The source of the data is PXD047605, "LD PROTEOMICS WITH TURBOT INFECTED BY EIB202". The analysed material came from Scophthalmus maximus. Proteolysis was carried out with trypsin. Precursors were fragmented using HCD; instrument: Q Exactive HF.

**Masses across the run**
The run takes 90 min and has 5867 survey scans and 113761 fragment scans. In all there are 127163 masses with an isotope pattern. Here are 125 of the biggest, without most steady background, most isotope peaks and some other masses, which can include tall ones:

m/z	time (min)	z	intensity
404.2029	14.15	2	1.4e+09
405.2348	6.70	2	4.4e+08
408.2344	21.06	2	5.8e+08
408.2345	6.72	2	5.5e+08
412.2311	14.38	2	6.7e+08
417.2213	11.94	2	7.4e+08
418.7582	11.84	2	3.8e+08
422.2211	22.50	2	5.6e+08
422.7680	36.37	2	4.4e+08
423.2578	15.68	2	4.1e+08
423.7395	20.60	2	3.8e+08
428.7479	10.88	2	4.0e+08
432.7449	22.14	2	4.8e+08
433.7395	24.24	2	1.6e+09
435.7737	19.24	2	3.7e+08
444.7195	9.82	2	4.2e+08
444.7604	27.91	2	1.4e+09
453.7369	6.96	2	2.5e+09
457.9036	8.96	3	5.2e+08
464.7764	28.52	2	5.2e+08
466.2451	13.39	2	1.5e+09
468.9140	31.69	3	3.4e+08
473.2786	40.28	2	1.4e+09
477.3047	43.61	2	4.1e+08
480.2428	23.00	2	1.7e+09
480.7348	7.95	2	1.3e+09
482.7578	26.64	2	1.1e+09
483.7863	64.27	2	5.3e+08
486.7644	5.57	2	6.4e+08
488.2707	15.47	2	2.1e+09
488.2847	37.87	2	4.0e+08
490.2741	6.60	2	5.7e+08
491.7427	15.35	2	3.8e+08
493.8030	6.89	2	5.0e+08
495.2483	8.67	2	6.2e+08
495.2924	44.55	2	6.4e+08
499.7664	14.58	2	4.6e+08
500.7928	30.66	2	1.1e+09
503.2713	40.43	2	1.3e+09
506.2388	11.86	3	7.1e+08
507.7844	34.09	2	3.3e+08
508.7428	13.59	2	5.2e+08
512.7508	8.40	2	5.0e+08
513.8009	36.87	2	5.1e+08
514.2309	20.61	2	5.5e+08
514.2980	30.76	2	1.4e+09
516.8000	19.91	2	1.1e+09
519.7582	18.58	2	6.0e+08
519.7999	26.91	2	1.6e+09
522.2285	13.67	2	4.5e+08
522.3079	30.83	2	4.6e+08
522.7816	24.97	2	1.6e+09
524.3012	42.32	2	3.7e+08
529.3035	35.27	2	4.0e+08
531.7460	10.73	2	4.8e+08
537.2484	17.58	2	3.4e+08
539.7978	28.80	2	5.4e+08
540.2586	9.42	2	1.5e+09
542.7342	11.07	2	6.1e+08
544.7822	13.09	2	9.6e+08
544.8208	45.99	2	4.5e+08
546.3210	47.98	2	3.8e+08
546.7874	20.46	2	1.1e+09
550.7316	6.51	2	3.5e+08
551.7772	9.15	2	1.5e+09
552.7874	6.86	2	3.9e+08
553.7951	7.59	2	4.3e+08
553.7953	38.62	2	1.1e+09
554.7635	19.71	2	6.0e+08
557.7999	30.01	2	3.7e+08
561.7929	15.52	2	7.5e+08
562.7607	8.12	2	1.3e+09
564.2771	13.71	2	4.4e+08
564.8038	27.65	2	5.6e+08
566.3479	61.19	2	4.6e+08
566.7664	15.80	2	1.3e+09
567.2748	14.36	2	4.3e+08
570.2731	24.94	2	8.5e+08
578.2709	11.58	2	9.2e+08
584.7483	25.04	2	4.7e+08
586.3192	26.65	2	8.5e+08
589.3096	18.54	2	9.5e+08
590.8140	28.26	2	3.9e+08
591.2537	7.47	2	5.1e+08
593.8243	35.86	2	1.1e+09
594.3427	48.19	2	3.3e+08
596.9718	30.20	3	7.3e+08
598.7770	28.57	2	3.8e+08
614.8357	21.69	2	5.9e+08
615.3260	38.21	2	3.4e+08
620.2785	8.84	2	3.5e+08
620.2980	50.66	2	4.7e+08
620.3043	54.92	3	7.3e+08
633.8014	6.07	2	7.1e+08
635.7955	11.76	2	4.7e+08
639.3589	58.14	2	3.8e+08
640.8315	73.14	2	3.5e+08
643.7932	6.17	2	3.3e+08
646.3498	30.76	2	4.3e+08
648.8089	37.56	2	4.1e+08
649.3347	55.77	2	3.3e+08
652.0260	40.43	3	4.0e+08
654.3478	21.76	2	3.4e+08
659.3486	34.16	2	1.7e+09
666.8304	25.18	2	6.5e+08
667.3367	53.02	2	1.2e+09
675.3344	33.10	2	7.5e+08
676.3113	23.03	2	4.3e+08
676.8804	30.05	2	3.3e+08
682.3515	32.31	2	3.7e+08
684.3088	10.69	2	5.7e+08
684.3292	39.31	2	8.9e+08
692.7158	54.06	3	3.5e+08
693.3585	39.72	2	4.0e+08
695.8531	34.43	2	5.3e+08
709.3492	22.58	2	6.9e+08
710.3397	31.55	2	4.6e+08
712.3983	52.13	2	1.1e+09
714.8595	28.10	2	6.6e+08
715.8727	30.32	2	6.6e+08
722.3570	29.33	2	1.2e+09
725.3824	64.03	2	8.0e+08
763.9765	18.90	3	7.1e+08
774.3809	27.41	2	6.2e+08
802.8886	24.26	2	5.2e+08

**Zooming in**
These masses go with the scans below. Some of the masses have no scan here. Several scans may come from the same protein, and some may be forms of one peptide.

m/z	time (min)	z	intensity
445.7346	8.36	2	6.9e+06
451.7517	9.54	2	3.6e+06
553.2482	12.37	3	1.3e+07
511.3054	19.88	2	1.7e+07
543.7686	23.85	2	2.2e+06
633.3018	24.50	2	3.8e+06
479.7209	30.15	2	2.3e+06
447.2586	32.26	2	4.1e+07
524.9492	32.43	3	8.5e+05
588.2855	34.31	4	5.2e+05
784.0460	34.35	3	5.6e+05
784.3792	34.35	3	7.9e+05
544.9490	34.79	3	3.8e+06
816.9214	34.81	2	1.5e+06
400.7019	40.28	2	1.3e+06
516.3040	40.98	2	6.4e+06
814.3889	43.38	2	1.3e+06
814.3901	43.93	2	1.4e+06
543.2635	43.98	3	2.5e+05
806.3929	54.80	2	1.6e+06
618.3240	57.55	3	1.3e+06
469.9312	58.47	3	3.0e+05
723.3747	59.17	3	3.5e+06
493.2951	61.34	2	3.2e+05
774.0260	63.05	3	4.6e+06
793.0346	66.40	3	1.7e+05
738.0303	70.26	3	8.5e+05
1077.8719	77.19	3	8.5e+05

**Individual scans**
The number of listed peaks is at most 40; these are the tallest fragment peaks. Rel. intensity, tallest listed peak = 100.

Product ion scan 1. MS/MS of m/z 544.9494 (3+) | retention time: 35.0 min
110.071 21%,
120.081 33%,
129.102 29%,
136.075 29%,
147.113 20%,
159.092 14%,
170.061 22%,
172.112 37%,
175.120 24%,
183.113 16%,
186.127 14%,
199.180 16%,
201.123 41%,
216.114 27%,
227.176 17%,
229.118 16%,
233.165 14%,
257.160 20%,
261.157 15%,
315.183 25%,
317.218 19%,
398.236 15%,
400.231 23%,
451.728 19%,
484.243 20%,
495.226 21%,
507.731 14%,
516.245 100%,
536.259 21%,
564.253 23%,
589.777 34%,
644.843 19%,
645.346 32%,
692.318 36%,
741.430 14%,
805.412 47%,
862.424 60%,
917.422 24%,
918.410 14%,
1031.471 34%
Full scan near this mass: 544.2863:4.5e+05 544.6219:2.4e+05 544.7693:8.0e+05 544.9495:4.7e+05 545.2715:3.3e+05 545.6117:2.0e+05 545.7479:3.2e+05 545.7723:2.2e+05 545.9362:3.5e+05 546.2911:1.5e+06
Ion assignments: 147.113: y1 | 261.157: y2 | 1031.471: y9 | 516.245: y9²⁺ | 589.777: y10²⁺ | 229.118: b2 | 129.102: y1-H2O | 484.243: y9-CH4SO²⁺ | 507.731: y9-NH3²⁺ | 201.123: a2 | 120.081: imm. F
Sequence: EVLLFPAM(+15.99)KPDDNK - 90%

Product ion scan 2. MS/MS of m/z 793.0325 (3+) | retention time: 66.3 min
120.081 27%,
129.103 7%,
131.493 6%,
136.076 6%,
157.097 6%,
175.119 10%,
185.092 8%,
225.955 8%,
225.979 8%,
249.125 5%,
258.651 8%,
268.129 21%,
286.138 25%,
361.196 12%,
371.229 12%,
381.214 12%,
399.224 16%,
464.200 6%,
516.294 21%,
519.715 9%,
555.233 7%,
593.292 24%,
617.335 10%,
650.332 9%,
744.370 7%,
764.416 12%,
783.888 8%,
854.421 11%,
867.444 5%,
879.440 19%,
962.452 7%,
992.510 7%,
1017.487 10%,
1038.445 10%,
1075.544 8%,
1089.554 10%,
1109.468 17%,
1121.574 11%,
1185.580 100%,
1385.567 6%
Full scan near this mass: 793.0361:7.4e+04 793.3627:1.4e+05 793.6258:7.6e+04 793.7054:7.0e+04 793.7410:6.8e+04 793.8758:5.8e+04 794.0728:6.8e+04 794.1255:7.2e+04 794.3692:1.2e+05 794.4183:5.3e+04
Ion assignments: 175.119: y1 | 516.294: y4 | 258.651: y4²⁺ | 617.335: y5 | 764.416: y6 | 879.440: y7 | 992.510: y8 | 1121.574: y9 | 1038.445: b9 | 519.715: b9²⁺ | 1109.468: b10 | 555.233: b10²⁺ | 1385.567: b12 | 120.081: imm. F | 136.076: imm. Y
Sequence: YH(+57.02)PDGPEGQAFEIDFTPPFR - 15% or (+57.02)-YHPDGPEGQAFEIDFTPPFR - 10% or another sequence or form - 75%
The peaks do not settle the modification site.

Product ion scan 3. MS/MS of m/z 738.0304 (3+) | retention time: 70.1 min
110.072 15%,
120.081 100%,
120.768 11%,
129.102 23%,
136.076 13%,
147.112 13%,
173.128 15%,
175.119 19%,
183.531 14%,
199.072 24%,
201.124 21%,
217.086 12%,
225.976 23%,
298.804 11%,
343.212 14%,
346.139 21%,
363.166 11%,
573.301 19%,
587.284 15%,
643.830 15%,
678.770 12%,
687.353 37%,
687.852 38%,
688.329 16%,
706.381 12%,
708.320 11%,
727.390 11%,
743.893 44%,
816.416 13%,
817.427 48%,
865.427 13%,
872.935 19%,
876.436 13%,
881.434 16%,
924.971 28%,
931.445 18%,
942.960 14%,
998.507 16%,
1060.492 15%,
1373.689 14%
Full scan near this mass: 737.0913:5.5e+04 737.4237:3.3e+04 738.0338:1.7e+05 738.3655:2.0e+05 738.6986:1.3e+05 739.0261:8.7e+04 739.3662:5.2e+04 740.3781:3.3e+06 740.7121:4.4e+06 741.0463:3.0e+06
Ion assignments: 175.119: y1 | 343.212: y3 | 573.301: y5 | 688.329: y6 | 816.416: y7 | 931.445: y8 | 1060.492: y9 | 587.284: y10²⁺ | 643.830: y11²⁺ | 1373.689: y12 | 687.353: y12²⁺ | 743.893: y13²⁺ | 817.427: y14²⁺ | 924.971: y16²⁺ | 998.507: y17²⁺ | 217.086: b2 | 872.935: y15-NH3²⁺ | 199.072: b2-H2O | 346.139: b3-H2O | 173.128: int. IS-CO | 201.124: int. IS | 363.166: int. FSQ | 120.081: imm. F | 687.852: y12²⁺+i
Sequence: ESFSQFISLLEDKDTEPAR - 99%

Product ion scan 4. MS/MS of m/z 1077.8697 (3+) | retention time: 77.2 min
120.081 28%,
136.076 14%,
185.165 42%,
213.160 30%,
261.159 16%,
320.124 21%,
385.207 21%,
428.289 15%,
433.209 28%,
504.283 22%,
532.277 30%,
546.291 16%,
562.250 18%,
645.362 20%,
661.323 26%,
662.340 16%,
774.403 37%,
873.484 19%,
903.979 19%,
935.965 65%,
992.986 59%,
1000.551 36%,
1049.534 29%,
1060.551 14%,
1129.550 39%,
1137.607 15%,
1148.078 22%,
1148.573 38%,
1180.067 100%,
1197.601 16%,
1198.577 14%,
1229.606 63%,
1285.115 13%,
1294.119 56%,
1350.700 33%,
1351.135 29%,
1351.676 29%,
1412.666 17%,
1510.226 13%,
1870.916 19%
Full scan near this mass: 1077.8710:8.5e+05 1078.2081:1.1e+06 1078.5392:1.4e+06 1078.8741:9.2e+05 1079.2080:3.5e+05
Ion assignments: 428.289: y4 | 1000.551: y9 | 1137.607: y10 | 1412.666: y12 | 1870.916: y16 | 935.965: y16²⁺ | 992.986: y17²⁺ | 1049.534: y18²⁺ | 1129.550: y19²⁺ | 1180.067: y20²⁺ | 1229.606: y21²⁺ | 1294.119: y22²⁺ | 1510.226: y26²⁺ | 213.160: b2 | 385.207: b4 | 532.277: b5 | 645.362: b6 | 774.403: b7 | 873.484: b8 | 1197.601: y21-CH4SO²⁺ | 1285.115: y22-H2O²⁺ | 185.165: a2 | 504.283: a5 | 261.159: int. FL | 320.124: int. GDF | 433.209: int. GDFL | 120.081: imm. F
Sequence: LVGDFLEVTC(+57.02)INPTFIC(+57.02)DHPQIM(+15.99)SPLAK - 99%

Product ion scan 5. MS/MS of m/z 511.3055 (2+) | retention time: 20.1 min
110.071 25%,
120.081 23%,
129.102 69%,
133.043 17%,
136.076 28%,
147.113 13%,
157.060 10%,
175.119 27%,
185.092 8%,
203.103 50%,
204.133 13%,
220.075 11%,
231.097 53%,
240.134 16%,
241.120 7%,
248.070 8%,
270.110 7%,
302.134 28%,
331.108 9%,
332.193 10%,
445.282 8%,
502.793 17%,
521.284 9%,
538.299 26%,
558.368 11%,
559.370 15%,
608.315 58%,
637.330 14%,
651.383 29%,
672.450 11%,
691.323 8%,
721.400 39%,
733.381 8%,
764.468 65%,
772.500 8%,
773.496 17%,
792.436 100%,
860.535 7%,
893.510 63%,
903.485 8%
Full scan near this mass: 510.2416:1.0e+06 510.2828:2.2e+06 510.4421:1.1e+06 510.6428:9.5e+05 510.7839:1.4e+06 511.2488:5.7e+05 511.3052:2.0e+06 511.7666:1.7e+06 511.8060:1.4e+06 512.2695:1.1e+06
Ion assignments: 175.119: y1 | 538.299: y4 | 651.383: y5 | 764.468: y6 | 893.510: y7 | 240.134: b2-H2O | 241.120: b2-NH3 | 502.793: p-NH3²⁺ | 136.076: imm. Y
Sequence: KELLYSIR - 99%
Apparently also in the isolation window: TEALSQAFR/2 at m/z 511.77, with 231.097: b2 | 302.134: b3 | 521.284: y4 | 608.315: y5 | 721.400: y6 | 792.436: y7

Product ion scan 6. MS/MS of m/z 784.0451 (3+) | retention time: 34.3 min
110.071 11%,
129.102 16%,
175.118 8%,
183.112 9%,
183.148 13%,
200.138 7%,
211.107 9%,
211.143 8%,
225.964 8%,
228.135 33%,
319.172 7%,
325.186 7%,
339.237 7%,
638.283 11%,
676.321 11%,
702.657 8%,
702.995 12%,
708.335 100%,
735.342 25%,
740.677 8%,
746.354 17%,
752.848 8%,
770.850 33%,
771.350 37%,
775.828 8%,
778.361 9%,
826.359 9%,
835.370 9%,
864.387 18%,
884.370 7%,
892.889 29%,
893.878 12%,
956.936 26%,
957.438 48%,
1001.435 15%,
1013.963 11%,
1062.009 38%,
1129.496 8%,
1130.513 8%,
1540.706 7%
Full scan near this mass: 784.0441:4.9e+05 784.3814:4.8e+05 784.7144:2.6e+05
Ion assignments: 175.118: y1 | 319.172: y3 | 735.342: y6 | 864.387: y7 | 1001.435: y8 | 1129.496: y9 | 1540.706: y12 | 770.850: y12²⁺ | 835.370: y13²⁺ | 892.889: y14²⁺ | 956.936: y15²⁺ | 1062.009: y17²⁺ | 708.335: y17³⁺ | 746.354: y18³⁺ | 228.135: b2 | 325.186: b3 | 826.359: y13-H2O²⁺ | 884.370: y14-NH3²⁺ | 211.107: b2-NH3 | 200.138: a2 | 778.361: p-NH3³⁺ | 183.148: int. PL-CO | 211.143: int. PL | 339.237: int. PLK | 110.071: imm. H | 771.350: y12²⁺+i | 957.438: y15²⁺+i
Sequence: LNPLKDEPWQQHEWTEGSR - 99%

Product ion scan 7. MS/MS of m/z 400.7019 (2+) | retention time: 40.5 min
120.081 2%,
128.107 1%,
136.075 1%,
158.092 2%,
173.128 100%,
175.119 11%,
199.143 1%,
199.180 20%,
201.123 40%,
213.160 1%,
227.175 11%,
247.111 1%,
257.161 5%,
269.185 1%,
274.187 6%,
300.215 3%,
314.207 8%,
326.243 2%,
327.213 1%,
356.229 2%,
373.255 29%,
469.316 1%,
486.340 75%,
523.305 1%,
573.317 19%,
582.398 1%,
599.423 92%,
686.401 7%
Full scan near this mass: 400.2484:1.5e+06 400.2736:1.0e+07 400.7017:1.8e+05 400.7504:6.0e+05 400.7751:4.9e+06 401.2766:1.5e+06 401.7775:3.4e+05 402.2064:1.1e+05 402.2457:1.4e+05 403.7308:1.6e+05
Ion assignments: -
Sequence: no peptide assigned

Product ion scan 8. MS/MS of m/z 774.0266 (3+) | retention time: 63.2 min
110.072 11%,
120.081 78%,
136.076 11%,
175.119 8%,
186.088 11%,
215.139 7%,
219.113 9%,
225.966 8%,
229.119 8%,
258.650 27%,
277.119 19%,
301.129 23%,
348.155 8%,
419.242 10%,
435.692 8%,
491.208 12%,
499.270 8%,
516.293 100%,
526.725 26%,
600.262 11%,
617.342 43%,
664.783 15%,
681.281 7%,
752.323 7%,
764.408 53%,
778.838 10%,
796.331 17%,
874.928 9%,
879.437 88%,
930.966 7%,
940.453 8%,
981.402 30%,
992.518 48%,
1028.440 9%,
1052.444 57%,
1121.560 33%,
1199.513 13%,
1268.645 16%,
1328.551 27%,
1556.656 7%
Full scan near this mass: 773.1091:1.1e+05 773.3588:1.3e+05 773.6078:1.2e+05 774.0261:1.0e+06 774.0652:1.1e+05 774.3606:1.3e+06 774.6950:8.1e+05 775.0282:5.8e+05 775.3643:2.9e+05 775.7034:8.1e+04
Ion assignments: 175.119: y1 | 419.242: y3 | 516.293: y4 | 258.650: y4²⁺ | 617.342: y5 | 764.408: y6 | 879.437: y7 | 992.518: y8 | 1121.560: y9 | 1268.645: y10 | 301.129: b2 | 796.331: b7 | 981.402: b9 | 491.208: b9²⁺ | 1052.444: b10 | 526.725: b10²⁺ | 1199.513: b11 | 600.262: b11²⁺ | 1328.551: b12 | 664.783: b12²⁺ | 1556.656: b14 | 778.838: b14²⁺ | 499.270: y4-NH3 | 186.088: int. GQ | 219.113: int. AF | 229.119: int. ID | 277.119: int. FE | 348.155: int. AFE | 110.072: imm. H | 120.081: imm. F | 136.076: imm. Y
Sequence: YHPDGPEGQAFEIDFTPPFR - 99%

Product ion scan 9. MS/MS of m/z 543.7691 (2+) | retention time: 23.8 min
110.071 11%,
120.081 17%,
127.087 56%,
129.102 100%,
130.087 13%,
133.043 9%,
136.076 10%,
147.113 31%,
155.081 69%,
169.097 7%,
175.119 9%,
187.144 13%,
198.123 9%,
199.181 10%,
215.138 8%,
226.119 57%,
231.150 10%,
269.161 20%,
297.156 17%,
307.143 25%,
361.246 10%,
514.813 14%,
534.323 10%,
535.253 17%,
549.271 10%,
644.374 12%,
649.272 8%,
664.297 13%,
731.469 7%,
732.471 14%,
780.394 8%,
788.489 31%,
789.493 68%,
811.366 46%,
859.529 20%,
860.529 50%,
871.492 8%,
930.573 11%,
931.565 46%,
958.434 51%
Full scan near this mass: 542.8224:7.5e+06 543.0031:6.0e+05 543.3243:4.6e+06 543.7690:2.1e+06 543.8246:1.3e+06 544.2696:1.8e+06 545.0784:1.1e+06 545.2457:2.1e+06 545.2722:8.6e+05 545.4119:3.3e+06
Ion assignments: 147.113: y1 | 307.143: y2 | 549.271: y4 | 664.297: y5 | 811.366: y6 | 958.434: y7 | 780.394: b6 | 129.102: y1-H2O | 130.087: y1-NH3 | 535.253: p-NH3²⁺ | 120.081: imm. F | 133.043: imm. C(cam)
Sequence: KFFDELC(+57.02)K - 99%
Apparently also in the isolation window: GPAAGGTVITIK/2 at m/z 542.82, with 155.081: b2 | 226.119: b3 | 297.156: b4 | 361.246: y3 | 731.469: y7 | 788.489: y8 | 859.529: y9

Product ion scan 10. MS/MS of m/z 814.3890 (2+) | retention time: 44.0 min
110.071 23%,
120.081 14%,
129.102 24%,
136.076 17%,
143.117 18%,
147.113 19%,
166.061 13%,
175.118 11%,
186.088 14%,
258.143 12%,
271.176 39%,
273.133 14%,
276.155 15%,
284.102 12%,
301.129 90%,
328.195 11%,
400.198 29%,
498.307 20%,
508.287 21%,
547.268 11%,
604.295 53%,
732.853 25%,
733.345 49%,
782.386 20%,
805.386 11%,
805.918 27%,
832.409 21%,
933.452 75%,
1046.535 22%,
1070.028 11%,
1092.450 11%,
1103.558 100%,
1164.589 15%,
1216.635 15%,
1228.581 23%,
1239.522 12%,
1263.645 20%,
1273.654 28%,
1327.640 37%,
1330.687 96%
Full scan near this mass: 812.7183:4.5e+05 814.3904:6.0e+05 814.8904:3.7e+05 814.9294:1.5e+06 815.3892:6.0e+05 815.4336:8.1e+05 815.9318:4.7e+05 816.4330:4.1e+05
Ion assignments: 147.113: y1 | 276.155: y2 | 1228.581: y10 | 1327.640: y11 | 732.853: y12²⁺ | 301.129: b2 | 400.198: b3 | 1239.522: b10 | 129.102: y1-H2O | 258.143: y2-H2O | 1263.645: y11-CH4SO | 273.133: a2 | 782.386: p-CH4SO²⁺ | 805.386: p-H2O²⁺ | 110.071: imm. H | 120.081: imm. F | 136.076: imm. Y
Sequence: YHVDM(+15.99)SLTEFIEK - 99%
Apparently also in the isolation window: GAGIGGLGITVEGPSESK/2 at m/z 814.93, with 186.088: b3 | 547.268: y5 | 604.295: y6 | 832.409: y8 | 933.452: y9 | 1046.535: y10 | 1103.558: y11 | 1216.635: y12 | 1273.654: y13 | 1330.687: y14

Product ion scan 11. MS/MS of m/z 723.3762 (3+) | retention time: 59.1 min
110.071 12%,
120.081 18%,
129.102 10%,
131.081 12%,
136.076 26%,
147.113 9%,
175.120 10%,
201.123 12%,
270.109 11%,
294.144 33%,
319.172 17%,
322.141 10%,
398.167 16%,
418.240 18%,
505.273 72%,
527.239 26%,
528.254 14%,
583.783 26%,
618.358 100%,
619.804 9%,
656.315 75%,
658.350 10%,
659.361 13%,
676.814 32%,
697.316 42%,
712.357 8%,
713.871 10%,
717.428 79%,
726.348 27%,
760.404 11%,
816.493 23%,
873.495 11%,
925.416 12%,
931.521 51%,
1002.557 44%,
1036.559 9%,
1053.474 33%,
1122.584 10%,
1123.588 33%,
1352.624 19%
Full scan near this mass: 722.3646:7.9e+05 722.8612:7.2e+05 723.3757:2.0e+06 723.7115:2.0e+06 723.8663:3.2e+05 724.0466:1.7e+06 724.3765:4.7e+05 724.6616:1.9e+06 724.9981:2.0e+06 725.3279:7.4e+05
Ion assignments: 175.120: y1 | 319.172: y3 | 418.240: y4 | 505.273: y5 | 618.358: y6 | 717.428: y7 | 816.493: y8 | 931.521: y9 | 1002.557: y10 | 528.254: b4 | 656.315: b5 | 925.416: b8 | 1053.474: b9 | 527.239: b9²⁺ | 583.783: b10²⁺ | 1352.624: b12 | 676.814: b12²⁺ | 726.348: b13²⁺ | 201.123: int. LS | 270.109: int. PGD | 398.167: int. QPGD | 110.071: imm. H | 136.076: imm. Y
Sequence: YNHLQPGDQLADVVLSVSGR - 99%

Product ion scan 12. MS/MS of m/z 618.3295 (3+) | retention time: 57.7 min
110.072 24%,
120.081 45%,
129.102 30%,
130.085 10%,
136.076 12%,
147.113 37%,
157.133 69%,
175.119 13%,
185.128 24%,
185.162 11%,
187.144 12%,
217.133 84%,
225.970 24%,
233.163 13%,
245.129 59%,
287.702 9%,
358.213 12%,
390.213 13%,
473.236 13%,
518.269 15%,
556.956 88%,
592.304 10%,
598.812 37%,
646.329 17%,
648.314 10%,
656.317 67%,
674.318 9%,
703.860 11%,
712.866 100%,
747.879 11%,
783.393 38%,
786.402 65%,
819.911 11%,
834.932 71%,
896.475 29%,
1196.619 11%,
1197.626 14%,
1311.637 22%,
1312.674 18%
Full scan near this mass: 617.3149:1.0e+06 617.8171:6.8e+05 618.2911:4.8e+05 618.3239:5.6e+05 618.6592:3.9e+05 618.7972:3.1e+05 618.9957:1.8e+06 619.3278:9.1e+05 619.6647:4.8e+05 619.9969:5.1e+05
Ion assignments: 147.113: y1 | 390.213: y3 | 518.269: y4 | 646.329: y5 | 783.393: y6 | 896.475: y7 | 1196.619: y11 | 598.812: y11²⁺ | 1311.637: y12 | 656.317: y12²⁺ | 712.866: y13²⁺ | 786.402: y14²⁺ | 834.932: y15²⁺ | 556.956: y15³⁺ | 185.128: b2 | 129.102: y1-H2O | 130.085: y1-NH3 | 703.860: y13-H2O²⁺ | 157.133: a2 | 217.133: int. PF-CO | 245.129: int. PF | 358.213: int. LPF | 473.236: int. PFLD | 110.072: imm. H | 120.081: imm. F | 1197.626: y11+i
Sequence: ALPFLDGGSVLHQQGWK - 99%

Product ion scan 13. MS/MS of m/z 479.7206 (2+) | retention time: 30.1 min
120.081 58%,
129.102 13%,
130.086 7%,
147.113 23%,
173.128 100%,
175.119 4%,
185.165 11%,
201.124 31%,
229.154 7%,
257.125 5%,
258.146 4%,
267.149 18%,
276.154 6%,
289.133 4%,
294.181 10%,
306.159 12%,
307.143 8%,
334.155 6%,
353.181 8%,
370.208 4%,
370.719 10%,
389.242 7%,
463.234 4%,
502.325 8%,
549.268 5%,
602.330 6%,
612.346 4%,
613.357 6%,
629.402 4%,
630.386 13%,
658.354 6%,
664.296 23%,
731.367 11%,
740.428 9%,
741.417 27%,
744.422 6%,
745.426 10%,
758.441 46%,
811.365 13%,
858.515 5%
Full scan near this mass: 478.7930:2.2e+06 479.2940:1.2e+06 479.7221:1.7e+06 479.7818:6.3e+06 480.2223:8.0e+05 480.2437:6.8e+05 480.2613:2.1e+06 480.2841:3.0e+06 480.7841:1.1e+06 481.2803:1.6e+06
Relative to scan 9, the neutral mass is about 128.10 Da lighter. Shared peaks include scan 9's y1, y2, y4, y5 and y6.
Ion assignments: 147.113: y1 | 307.143: y2 | 549.268: y4 | 664.296: y5 | 811.365: y6 | 129.102: y1-H2O | 130.086: y1-NH3 | 289.133: y2-H2O | 267.149: a2 | 120.081: imm. F
Sequence: FFDELC(+57.02)K - 99%

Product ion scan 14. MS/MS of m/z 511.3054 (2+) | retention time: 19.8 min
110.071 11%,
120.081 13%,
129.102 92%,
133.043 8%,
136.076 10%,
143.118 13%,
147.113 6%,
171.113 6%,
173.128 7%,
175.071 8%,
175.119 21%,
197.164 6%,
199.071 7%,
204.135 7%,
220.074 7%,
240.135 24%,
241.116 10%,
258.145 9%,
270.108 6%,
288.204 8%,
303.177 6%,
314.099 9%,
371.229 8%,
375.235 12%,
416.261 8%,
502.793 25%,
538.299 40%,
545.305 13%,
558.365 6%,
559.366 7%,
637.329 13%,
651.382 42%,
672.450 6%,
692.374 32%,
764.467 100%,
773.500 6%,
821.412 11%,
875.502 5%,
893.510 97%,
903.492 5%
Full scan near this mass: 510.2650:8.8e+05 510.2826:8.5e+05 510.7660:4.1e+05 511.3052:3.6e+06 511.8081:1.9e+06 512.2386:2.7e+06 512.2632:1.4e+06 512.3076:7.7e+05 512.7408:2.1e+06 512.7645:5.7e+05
The same precursor as scan 5 and at about the same time. Shared peaks include scan 5's y1, y4, y5, y6 and y7.
Ion assignments: 175.119: y1 | 288.204: y2 | 375.235: y3 | 538.299: y4 | 651.382: y5 | 764.467: y6 | 893.510: y7 | 258.145: b2 | 371.229: b3 | 875.502: y7-H2O | 240.135: b2-H2O | 241.116: b2-NH3 | 502.793: p-NH3²⁺ | 136.076: imm. Y
Sequence: KELLYSIR - 99%
Apparently also in the isolation window: DSEFELQR/2 at m/z 512.24, with 303.177: y2 | 416.261: y3 | 545.305: y4 | 692.374: y5 | 821.412: y6

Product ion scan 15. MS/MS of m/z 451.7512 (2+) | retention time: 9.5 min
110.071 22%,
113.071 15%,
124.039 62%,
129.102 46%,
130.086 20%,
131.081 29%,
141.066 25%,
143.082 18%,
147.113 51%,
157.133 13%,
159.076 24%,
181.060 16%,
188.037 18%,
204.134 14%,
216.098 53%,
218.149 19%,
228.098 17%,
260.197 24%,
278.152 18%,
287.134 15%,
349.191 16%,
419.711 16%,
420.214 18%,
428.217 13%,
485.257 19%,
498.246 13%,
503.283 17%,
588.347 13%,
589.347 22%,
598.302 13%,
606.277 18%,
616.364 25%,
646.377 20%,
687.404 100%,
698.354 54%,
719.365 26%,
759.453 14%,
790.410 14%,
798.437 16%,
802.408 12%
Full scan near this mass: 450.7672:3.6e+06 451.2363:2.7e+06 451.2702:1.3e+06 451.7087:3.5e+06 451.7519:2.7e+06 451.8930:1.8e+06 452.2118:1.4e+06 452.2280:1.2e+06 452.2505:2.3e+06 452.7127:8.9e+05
Ion assignments: 147.113: y1 | 260.197: y2 | 503.283: y4 | 616.364: y5 | 687.404: y6 | 216.098: b2 | 287.134: b3 | 129.102: y1-H2O | 130.086: y1-NH3 | 798.437: y7-NH3 | 428.217: int. AIQD
Sequence: SQAIQDLK - 99%

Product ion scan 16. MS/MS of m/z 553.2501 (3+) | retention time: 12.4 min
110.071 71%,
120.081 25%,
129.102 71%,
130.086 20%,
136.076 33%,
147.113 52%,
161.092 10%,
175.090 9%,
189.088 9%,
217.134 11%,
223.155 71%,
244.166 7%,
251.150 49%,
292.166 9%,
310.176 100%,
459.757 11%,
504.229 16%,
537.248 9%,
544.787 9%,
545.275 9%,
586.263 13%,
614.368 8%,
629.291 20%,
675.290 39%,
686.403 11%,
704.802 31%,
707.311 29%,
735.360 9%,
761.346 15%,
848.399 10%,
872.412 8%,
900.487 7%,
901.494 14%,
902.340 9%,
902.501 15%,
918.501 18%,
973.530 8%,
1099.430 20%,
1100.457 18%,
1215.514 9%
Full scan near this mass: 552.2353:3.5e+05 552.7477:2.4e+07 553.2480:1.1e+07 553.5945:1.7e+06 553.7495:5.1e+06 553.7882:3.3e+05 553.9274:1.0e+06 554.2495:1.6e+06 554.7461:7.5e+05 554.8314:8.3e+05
Ion assignments: 147.113: y1 | 735.360: y6 | 1215.514: y10 | 707.311: y12²⁺ | 504.229: y13³⁺ | 129.102: y1-H2O | 130.086: y1-NH3 | 217.134: a2 | 120.081: imm. F | 136.076: imm. Y
Sequence: FPPTDSYDSDETRK - 90%

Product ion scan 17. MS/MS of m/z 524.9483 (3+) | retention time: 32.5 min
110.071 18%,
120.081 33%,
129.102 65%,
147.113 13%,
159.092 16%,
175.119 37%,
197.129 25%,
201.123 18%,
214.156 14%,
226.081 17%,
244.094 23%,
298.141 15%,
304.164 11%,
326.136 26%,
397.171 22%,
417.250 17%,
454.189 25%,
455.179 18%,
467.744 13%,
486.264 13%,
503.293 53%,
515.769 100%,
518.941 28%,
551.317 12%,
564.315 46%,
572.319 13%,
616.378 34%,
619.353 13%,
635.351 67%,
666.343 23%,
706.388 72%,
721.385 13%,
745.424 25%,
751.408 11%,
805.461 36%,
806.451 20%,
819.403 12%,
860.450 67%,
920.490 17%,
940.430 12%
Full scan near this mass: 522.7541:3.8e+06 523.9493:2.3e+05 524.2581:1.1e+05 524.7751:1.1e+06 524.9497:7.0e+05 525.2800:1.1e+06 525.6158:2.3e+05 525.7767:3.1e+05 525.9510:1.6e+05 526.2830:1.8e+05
Ion assignments: 175.119: y1 | 503.293: y4 | 616.378: y5 | 745.424: y6 | 860.450: y7 | 551.317: y9²⁺ | 666.343: y11²⁺ | 486.264: y4-NH3 | 454.189: b4-H2O | 455.179: b4-NH3 | 940.430: b8-NH3 | 214.156: a2 | 518.941: p-H2O³⁺
Sequence: QLDDLKN(+0.98)ELSQLR - 99%

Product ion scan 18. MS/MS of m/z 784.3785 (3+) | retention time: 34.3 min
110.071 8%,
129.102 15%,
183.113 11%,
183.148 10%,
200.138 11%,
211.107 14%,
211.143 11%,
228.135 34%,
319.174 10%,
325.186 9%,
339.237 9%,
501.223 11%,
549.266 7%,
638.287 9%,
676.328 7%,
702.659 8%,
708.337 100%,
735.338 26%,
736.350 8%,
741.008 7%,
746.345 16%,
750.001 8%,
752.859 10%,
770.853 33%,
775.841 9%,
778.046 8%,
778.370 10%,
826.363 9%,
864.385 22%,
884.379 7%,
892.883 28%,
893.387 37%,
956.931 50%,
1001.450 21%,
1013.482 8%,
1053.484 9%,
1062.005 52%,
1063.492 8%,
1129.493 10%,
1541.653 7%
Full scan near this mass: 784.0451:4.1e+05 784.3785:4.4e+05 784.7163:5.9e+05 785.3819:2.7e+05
Ion assignments: 319.174: y3 | 549.266: y5 | 735.338: y6 | 864.385: y7 | 1001.450: y8 | 501.223: y8²⁺ | 1129.493: y9 | 770.853: y12²⁺ | 892.883: y14²⁺ | 956.931: y15²⁺ | 1013.482: y16²⁺ | 1062.005: y17²⁺ | 708.337: y17³⁺ | 228.135: b2 | 325.186: b3 | 826.363: y13-H2O²⁺ | 884.379: y14-NH3²⁺ | 1053.484: y17-NH3²⁺ | 211.107: b2-NH3 | 200.138: a2 | 778.046: p-H2O³⁺ | 778.370: p-NH3³⁺ | 183.148: int. PL-CO | 211.143: int. PL | 339.237: int. PLK | 110.071: imm. H | 893.387: y14²⁺+i
Sequence: LNPLKDEPWQQHEWTEGSR as its M+1 isotope - 99%

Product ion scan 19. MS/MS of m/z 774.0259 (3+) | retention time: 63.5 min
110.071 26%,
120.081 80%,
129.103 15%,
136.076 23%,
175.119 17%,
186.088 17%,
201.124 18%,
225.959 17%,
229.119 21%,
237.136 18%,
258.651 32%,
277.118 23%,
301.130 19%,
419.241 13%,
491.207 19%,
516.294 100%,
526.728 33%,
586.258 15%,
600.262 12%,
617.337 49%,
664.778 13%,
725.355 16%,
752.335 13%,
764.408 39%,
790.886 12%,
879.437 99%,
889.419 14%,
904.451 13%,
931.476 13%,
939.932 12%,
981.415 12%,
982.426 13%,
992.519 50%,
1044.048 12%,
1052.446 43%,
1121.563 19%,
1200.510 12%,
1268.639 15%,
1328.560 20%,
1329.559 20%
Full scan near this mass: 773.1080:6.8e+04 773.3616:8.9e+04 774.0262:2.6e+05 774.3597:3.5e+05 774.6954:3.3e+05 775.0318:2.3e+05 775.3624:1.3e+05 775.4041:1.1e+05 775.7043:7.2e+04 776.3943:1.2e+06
The same precursor as scan 8 and at about the same time. Recurring here: that scan's y4, y4²⁺, y5, y6, y7, y8, y9 and y10.
Ion assignments: 175.119: y1 | 419.241: y3 | 516.294: y4 | 258.651: y4²⁺ | 617.337: y5 | 764.408: y6 | 879.437: y7 | 992.519: y8 | 1121.563: y9 | 1268.639: y10 | 301.130: b2 | 981.415: b9 | 491.207: b9²⁺ | 1052.446: b10 | 526.728: b10²⁺ | 600.262: b11²⁺ | 1328.560: b12 | 664.778: b12²⁺ | 725.355: y12-H2O²⁺ | 186.088: int. GQ | 201.124: int. ID-CO | 229.119: int. ID | 277.118: int. FE | 110.071: imm. H | 120.081: imm. F | 136.076: imm. Y | 982.426: b9+i | 1329.559: b12+i
Sequence: YHPDGPEGQAFEIDFTPPFR - 99%

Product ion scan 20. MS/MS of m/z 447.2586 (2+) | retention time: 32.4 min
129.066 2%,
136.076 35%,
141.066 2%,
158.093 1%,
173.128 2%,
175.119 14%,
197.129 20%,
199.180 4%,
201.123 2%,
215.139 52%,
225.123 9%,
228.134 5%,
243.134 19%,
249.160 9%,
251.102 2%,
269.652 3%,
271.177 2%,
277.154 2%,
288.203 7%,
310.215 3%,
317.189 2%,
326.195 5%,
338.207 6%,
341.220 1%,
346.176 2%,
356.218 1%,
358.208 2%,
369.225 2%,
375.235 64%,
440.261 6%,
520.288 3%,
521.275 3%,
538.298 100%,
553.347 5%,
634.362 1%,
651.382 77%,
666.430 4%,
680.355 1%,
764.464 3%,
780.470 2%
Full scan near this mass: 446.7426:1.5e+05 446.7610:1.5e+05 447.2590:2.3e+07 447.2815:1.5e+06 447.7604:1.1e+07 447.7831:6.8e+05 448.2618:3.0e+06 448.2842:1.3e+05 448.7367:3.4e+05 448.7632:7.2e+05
Compared with scan 14, this peptide measures about 128.09 Da lighter. Shared peaks include scan 14's y1, y2, y3, y4, y5 and y6. Shifted by that mass: that scan's b3 to 243.134 (b2 here).
Ion assignments: 175.119: y1 | 288.203: y2 | 375.235: y3 | 538.298: y4 | 269.652: y4²⁺ | 651.382: y5 | 326.195: y5²⁺ | 764.464: y6 | 243.134: b2 | 356.218: b3 | 158.093: y1-NH3 | 271.177: y2-NH3 | 358.208: y3-NH3 | 520.288: y4-H2O | 521.275: y4-NH3 | 634.362: y5-NH3 | 317.189: y5-H2O²⁺ | 225.123: b2-H2O | 338.207: b3-H2O | 215.139: a2 | 173.128: int. SI-CO | 201.123: int. SI | 249.160: int. LY-CO | 251.102: int. YS | 277.154: int. LY | 136.076: imm. Y
Sequence: ELLYSIR - 90%
Apparently also in the isolation window: INLIAPPR/2 at m/z 447.28, with 228.134: b2 | 341.220: b3 | 369.225: y3 | 440.261: y4 | 553.347: y5 | 666.430: y6 | 780.470: y7

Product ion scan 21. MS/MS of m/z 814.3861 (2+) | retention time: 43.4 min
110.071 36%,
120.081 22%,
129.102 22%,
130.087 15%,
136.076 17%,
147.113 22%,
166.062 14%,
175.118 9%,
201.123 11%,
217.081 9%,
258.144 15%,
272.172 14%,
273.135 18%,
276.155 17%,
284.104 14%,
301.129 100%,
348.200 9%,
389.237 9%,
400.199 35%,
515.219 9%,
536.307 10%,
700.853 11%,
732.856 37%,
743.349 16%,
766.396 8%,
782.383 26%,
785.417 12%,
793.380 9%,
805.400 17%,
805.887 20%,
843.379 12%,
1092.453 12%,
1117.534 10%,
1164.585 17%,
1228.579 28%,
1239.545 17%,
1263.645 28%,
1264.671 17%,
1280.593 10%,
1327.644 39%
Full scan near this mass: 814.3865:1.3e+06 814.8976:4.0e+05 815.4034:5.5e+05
The same precursor as scan 10. Recurring here: scan 10's b2, b3, b10, y1, y2, y10, y11 and y12²⁺.
Ion assignments: 147.113: y1 | 276.155: y2 | 389.237: y3 | 536.307: y4 | 766.396: y6 | 1228.579: y10 | 1327.644: y11 | 732.856: y12²⁺ | 301.129: b2 | 400.199: b3 | 515.219: b4 | 1092.453: b9 | 1239.545: b10 | 129.102: y1-H2O | 130.087: y1-NH3 | 258.144: y2-H2O | 1263.645: y11-CH4SO | 700.853: y12-CH4SO²⁺ | 273.135: a2 | 782.383: p-CH4SO²⁺ | 805.887: p-NH3²⁺ | 201.123: int. SL | 110.071: imm. H | 120.081: imm. F | 136.076: imm. Y
Sequence: YHVDM(+15.99)SLTEFIEK - 99%

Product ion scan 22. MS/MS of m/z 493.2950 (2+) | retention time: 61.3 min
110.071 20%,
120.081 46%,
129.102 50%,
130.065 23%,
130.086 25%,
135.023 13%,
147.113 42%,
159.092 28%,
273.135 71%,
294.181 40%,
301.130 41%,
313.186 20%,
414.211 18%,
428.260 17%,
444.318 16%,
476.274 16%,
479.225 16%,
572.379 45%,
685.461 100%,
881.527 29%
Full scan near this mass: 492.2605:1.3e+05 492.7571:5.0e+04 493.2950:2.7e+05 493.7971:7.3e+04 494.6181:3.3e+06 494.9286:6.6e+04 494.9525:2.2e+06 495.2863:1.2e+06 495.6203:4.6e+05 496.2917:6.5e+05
Ion assignments: 147.113: y1 | 444.318: y4 | 572.379: y5 | 685.461: y6 | 301.130: b2 | 414.211: b3 | 129.102: y1-H2O | 130.086: y1-NH3 | 273.135: a2 | 313.186: int. IQA | 159.092: imm. W
Sequence: NWIQAILK - 85% or another sequence or form - 15%

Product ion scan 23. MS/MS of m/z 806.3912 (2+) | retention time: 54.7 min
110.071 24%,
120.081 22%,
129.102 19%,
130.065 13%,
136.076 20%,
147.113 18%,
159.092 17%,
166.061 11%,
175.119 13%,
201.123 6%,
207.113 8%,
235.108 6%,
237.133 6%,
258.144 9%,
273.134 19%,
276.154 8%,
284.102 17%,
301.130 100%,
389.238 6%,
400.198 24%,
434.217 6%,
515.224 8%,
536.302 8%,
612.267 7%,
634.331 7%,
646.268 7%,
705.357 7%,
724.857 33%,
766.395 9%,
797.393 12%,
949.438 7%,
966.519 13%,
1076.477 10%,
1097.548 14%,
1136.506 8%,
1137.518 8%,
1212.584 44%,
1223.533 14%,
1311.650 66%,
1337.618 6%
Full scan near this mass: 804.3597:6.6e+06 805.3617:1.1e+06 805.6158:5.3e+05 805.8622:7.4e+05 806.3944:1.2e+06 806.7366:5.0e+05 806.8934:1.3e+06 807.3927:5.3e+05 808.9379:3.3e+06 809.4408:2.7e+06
Relative to scan 21, this peptide measures about 15.99 Da lighter. Shared peaks include that scan's b2, b3, b4, y1, y2, y3, y4 and y6. Moved by the same mass, divided by the ion's charge: that scan's b9 to 1076.477, b10 to 1223.533, y10 to 1212.584, y11 to 1311.650, y12²⁺ to 724.857.
Ion assignments: 147.113: y1 | 276.154: y2 | 389.238: y3 | 536.302: y4 | 766.395: y6 | 966.519: y8 | 1097.548: y9 | 1212.584: y10 | 1311.650: y11 | 724.857: y12²⁺ | 301.130: b2 | 400.198: b3 | 515.224: b4 | 646.268: b5 | 1076.477: b9 | 1223.533: b10 | 612.267: b10²⁺ | 129.102: y1-H2O | 258.144: y2-H2O | 273.134: a2 | 797.393: p-H2O²⁺ | 201.123: int. SL | 237.133: int. HV | 110.071: imm. H | 120.081: imm. F | 136.076: imm. Y
Sequence: YHVDMSLTEFIEK - 99%

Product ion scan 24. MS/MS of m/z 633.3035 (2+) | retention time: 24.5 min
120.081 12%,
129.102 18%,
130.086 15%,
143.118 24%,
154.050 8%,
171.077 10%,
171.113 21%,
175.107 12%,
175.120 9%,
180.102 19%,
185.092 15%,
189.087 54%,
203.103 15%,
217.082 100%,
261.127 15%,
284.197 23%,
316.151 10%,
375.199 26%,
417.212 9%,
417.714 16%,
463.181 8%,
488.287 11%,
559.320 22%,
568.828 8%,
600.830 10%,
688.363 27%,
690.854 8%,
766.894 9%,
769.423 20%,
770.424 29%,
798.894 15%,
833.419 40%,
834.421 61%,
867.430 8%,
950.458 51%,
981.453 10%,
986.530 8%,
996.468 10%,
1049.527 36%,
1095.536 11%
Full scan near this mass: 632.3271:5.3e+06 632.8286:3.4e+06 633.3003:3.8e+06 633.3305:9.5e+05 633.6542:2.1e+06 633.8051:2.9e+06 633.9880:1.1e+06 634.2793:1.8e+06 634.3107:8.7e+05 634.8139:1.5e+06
Ion assignments: 375.199: y3 | 488.287: y4 | 559.320: y5 | 688.363: y6 | 950.458: y8 | 1049.527: y9 | 217.082: b2 | 316.151: b3 | 129.102: y1-H2O | 130.086: y1-NH3 | 189.087: a2 | 463.181: int. DFEA | 120.081: imm. F
Sequence: SEVDFEAINNK - 99%

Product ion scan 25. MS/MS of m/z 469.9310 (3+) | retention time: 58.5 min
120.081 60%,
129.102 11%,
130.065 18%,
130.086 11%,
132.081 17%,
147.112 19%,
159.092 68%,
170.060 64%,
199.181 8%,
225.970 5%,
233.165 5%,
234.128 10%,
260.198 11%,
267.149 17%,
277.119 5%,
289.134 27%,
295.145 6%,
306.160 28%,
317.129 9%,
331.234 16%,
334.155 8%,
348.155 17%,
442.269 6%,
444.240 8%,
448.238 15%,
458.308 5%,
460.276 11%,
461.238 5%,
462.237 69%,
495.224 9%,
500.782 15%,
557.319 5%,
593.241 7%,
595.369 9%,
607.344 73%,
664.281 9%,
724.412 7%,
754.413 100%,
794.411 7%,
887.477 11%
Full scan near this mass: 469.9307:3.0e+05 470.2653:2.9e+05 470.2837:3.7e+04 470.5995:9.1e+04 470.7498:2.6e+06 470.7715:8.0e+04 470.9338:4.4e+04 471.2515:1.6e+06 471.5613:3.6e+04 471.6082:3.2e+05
Ion assignments: 458.308: y4 | 595.369: y5 | 724.412: y6 | 887.477: y7 | 444.240: y7²⁺ | 500.782: y8²⁺ | 557.319: y9²⁺ | 295.145: b2 | 267.149: a2 | 120.081: imm. F
Sequence: FFILYEHGLLR - 99%
Apparently also in the isolation window: WFFEALK/2 at m/z 470.75, with 147.112: y1 | 260.198: y2 | 331.234: y3 | 334.155: b2 | 460.276: y4 | 607.344: y5 | 754.413: y6

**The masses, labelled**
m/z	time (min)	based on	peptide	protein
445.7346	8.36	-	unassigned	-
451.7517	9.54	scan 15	SQAIQDLK	Lysine--tRNA ligase (A0A2U9BD45)
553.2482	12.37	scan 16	FPPTDSYDSDETRK	Lysine--tRNA ligase (A0A2U9BD45)
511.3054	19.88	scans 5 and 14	KELLYSIR	Large ribosomal subunit protein uL29 (A0A6A4SN36)
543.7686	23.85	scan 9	KFFDELC(+57.02)K	Lysine--tRNA ligase (A0A2U9BD45)
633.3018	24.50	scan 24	SEVDFEAINNK	Lysine--tRNA ligase (A0A2U9BD45)
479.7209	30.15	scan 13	FFDELC(+57.02)K	Lysine--tRNA ligase (A0A2U9BD45)
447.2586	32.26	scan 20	ELLYSIR	Large ribosomal subunit protein uL29 (A0A6A4SN36)
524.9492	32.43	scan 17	QLDDLKN(+0.98)ELSQLR	Large ribosomal subunit protein uL29 (A0A6A4SN36)
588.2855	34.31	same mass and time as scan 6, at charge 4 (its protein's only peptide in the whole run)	LNPLKDEPWQQHEWTEGSR	C2 domain-containing protein (A0A6A4RZY9) (rests on one peptide)
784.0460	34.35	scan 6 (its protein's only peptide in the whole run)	LNPLKDEPWQQHEWTEGSR	C2 domain-containing protein (A0A6A4RZY9) (rests on one peptide)
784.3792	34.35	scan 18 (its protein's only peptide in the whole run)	LNPLKDEPWQQHEWTEGSR as its M+1 isotope	C2 domain-containing protein (A0A6A4RZY9) (rests on one peptide)
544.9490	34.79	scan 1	EVLLFPAM(+15.99)KPDDNK	Lysine--tRNA ligase (A0A2U9BD45)
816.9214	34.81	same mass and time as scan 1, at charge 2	EVLLFPAM(+15.99)KPDDNK	Lysine--tRNA ligase (A0A2U9BD45)
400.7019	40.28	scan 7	unassigned	-
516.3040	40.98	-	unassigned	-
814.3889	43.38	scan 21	YHVDM(+15.99)SLTEFIEK	Lysine--tRNA ligase (A0A2U9BD45)
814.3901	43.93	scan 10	YHVDM(+15.99)SLTEFIEK	Lysine--tRNA ligase (A0A2U9BD45)
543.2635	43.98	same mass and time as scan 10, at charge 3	YHVDM(+15.99)SLTEFIEK	Lysine--tRNA ligase (A0A2U9BD45)
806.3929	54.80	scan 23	YHVDMSLTEFIEK	Lysine--tRNA ligase (A0A2U9BD45)
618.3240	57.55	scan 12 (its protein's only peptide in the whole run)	ALPFLDGGSVLHQQGWK	ZC3HC1 (rests on one peptide)
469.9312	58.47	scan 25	FFILYEHGLLR	si:ch73-103b11.2
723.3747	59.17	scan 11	YNHLQPGDQLADVVLSVSGR	Lysine--tRNA ligase (A0A2U9BD45)
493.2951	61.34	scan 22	NWIQAILK	si:ch73-103b11.2
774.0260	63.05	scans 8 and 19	YHPDGPEGQAFEIDFTPPFR	Lysine--tRNA ligase (A0A2U9BD45)
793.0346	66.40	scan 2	YH(+57.02)PDGPEGQAFEIDFTPPFR (only a guess)	Lysine--tRNA ligase (A0A2U9BD45), if the peptide is right
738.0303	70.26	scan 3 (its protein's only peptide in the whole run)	ESFSQFISLLEDKDTEPAR	ADP-ribosylation factor-like protein 15 (A0A6A4SSW0) (rests on one peptide)
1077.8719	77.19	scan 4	LVGDFLEVTC(+57.02)INPTFIC(+57.02)DHPQIM(+15.99)SPLAK	Lysine--tRNA ligase (A0A2U9BD45)

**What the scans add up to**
- Scans 1, 4, 8, 9, 10, 11, 13, 15, 16, 19, 21, 23 and 24: 10 peptides of Lysine--tRNA ligase (SMAX5B_012511, A0A2U9BD45). These scans cover residues 111-118, 129-161, 195-205, 403-422, 438-458, 477-504 and 596-609 of its 619 residues. Scan 2 may belong here too.
- Scans 5, 14, 17 and 20: 3 peptides of Large ribosomal subunit protein uL29 (F2P81_013426, A0A6A4SN36). These scans cover residues 769-781 and 859-866 of its 872 residues.
- Scans 22 and 25: 2 peptides of PH domain-containing protein (si:ch73-103b11.2, A0A8D3ASX5). These scans cover residues 72-82 and 624-631 of its 2502 residues.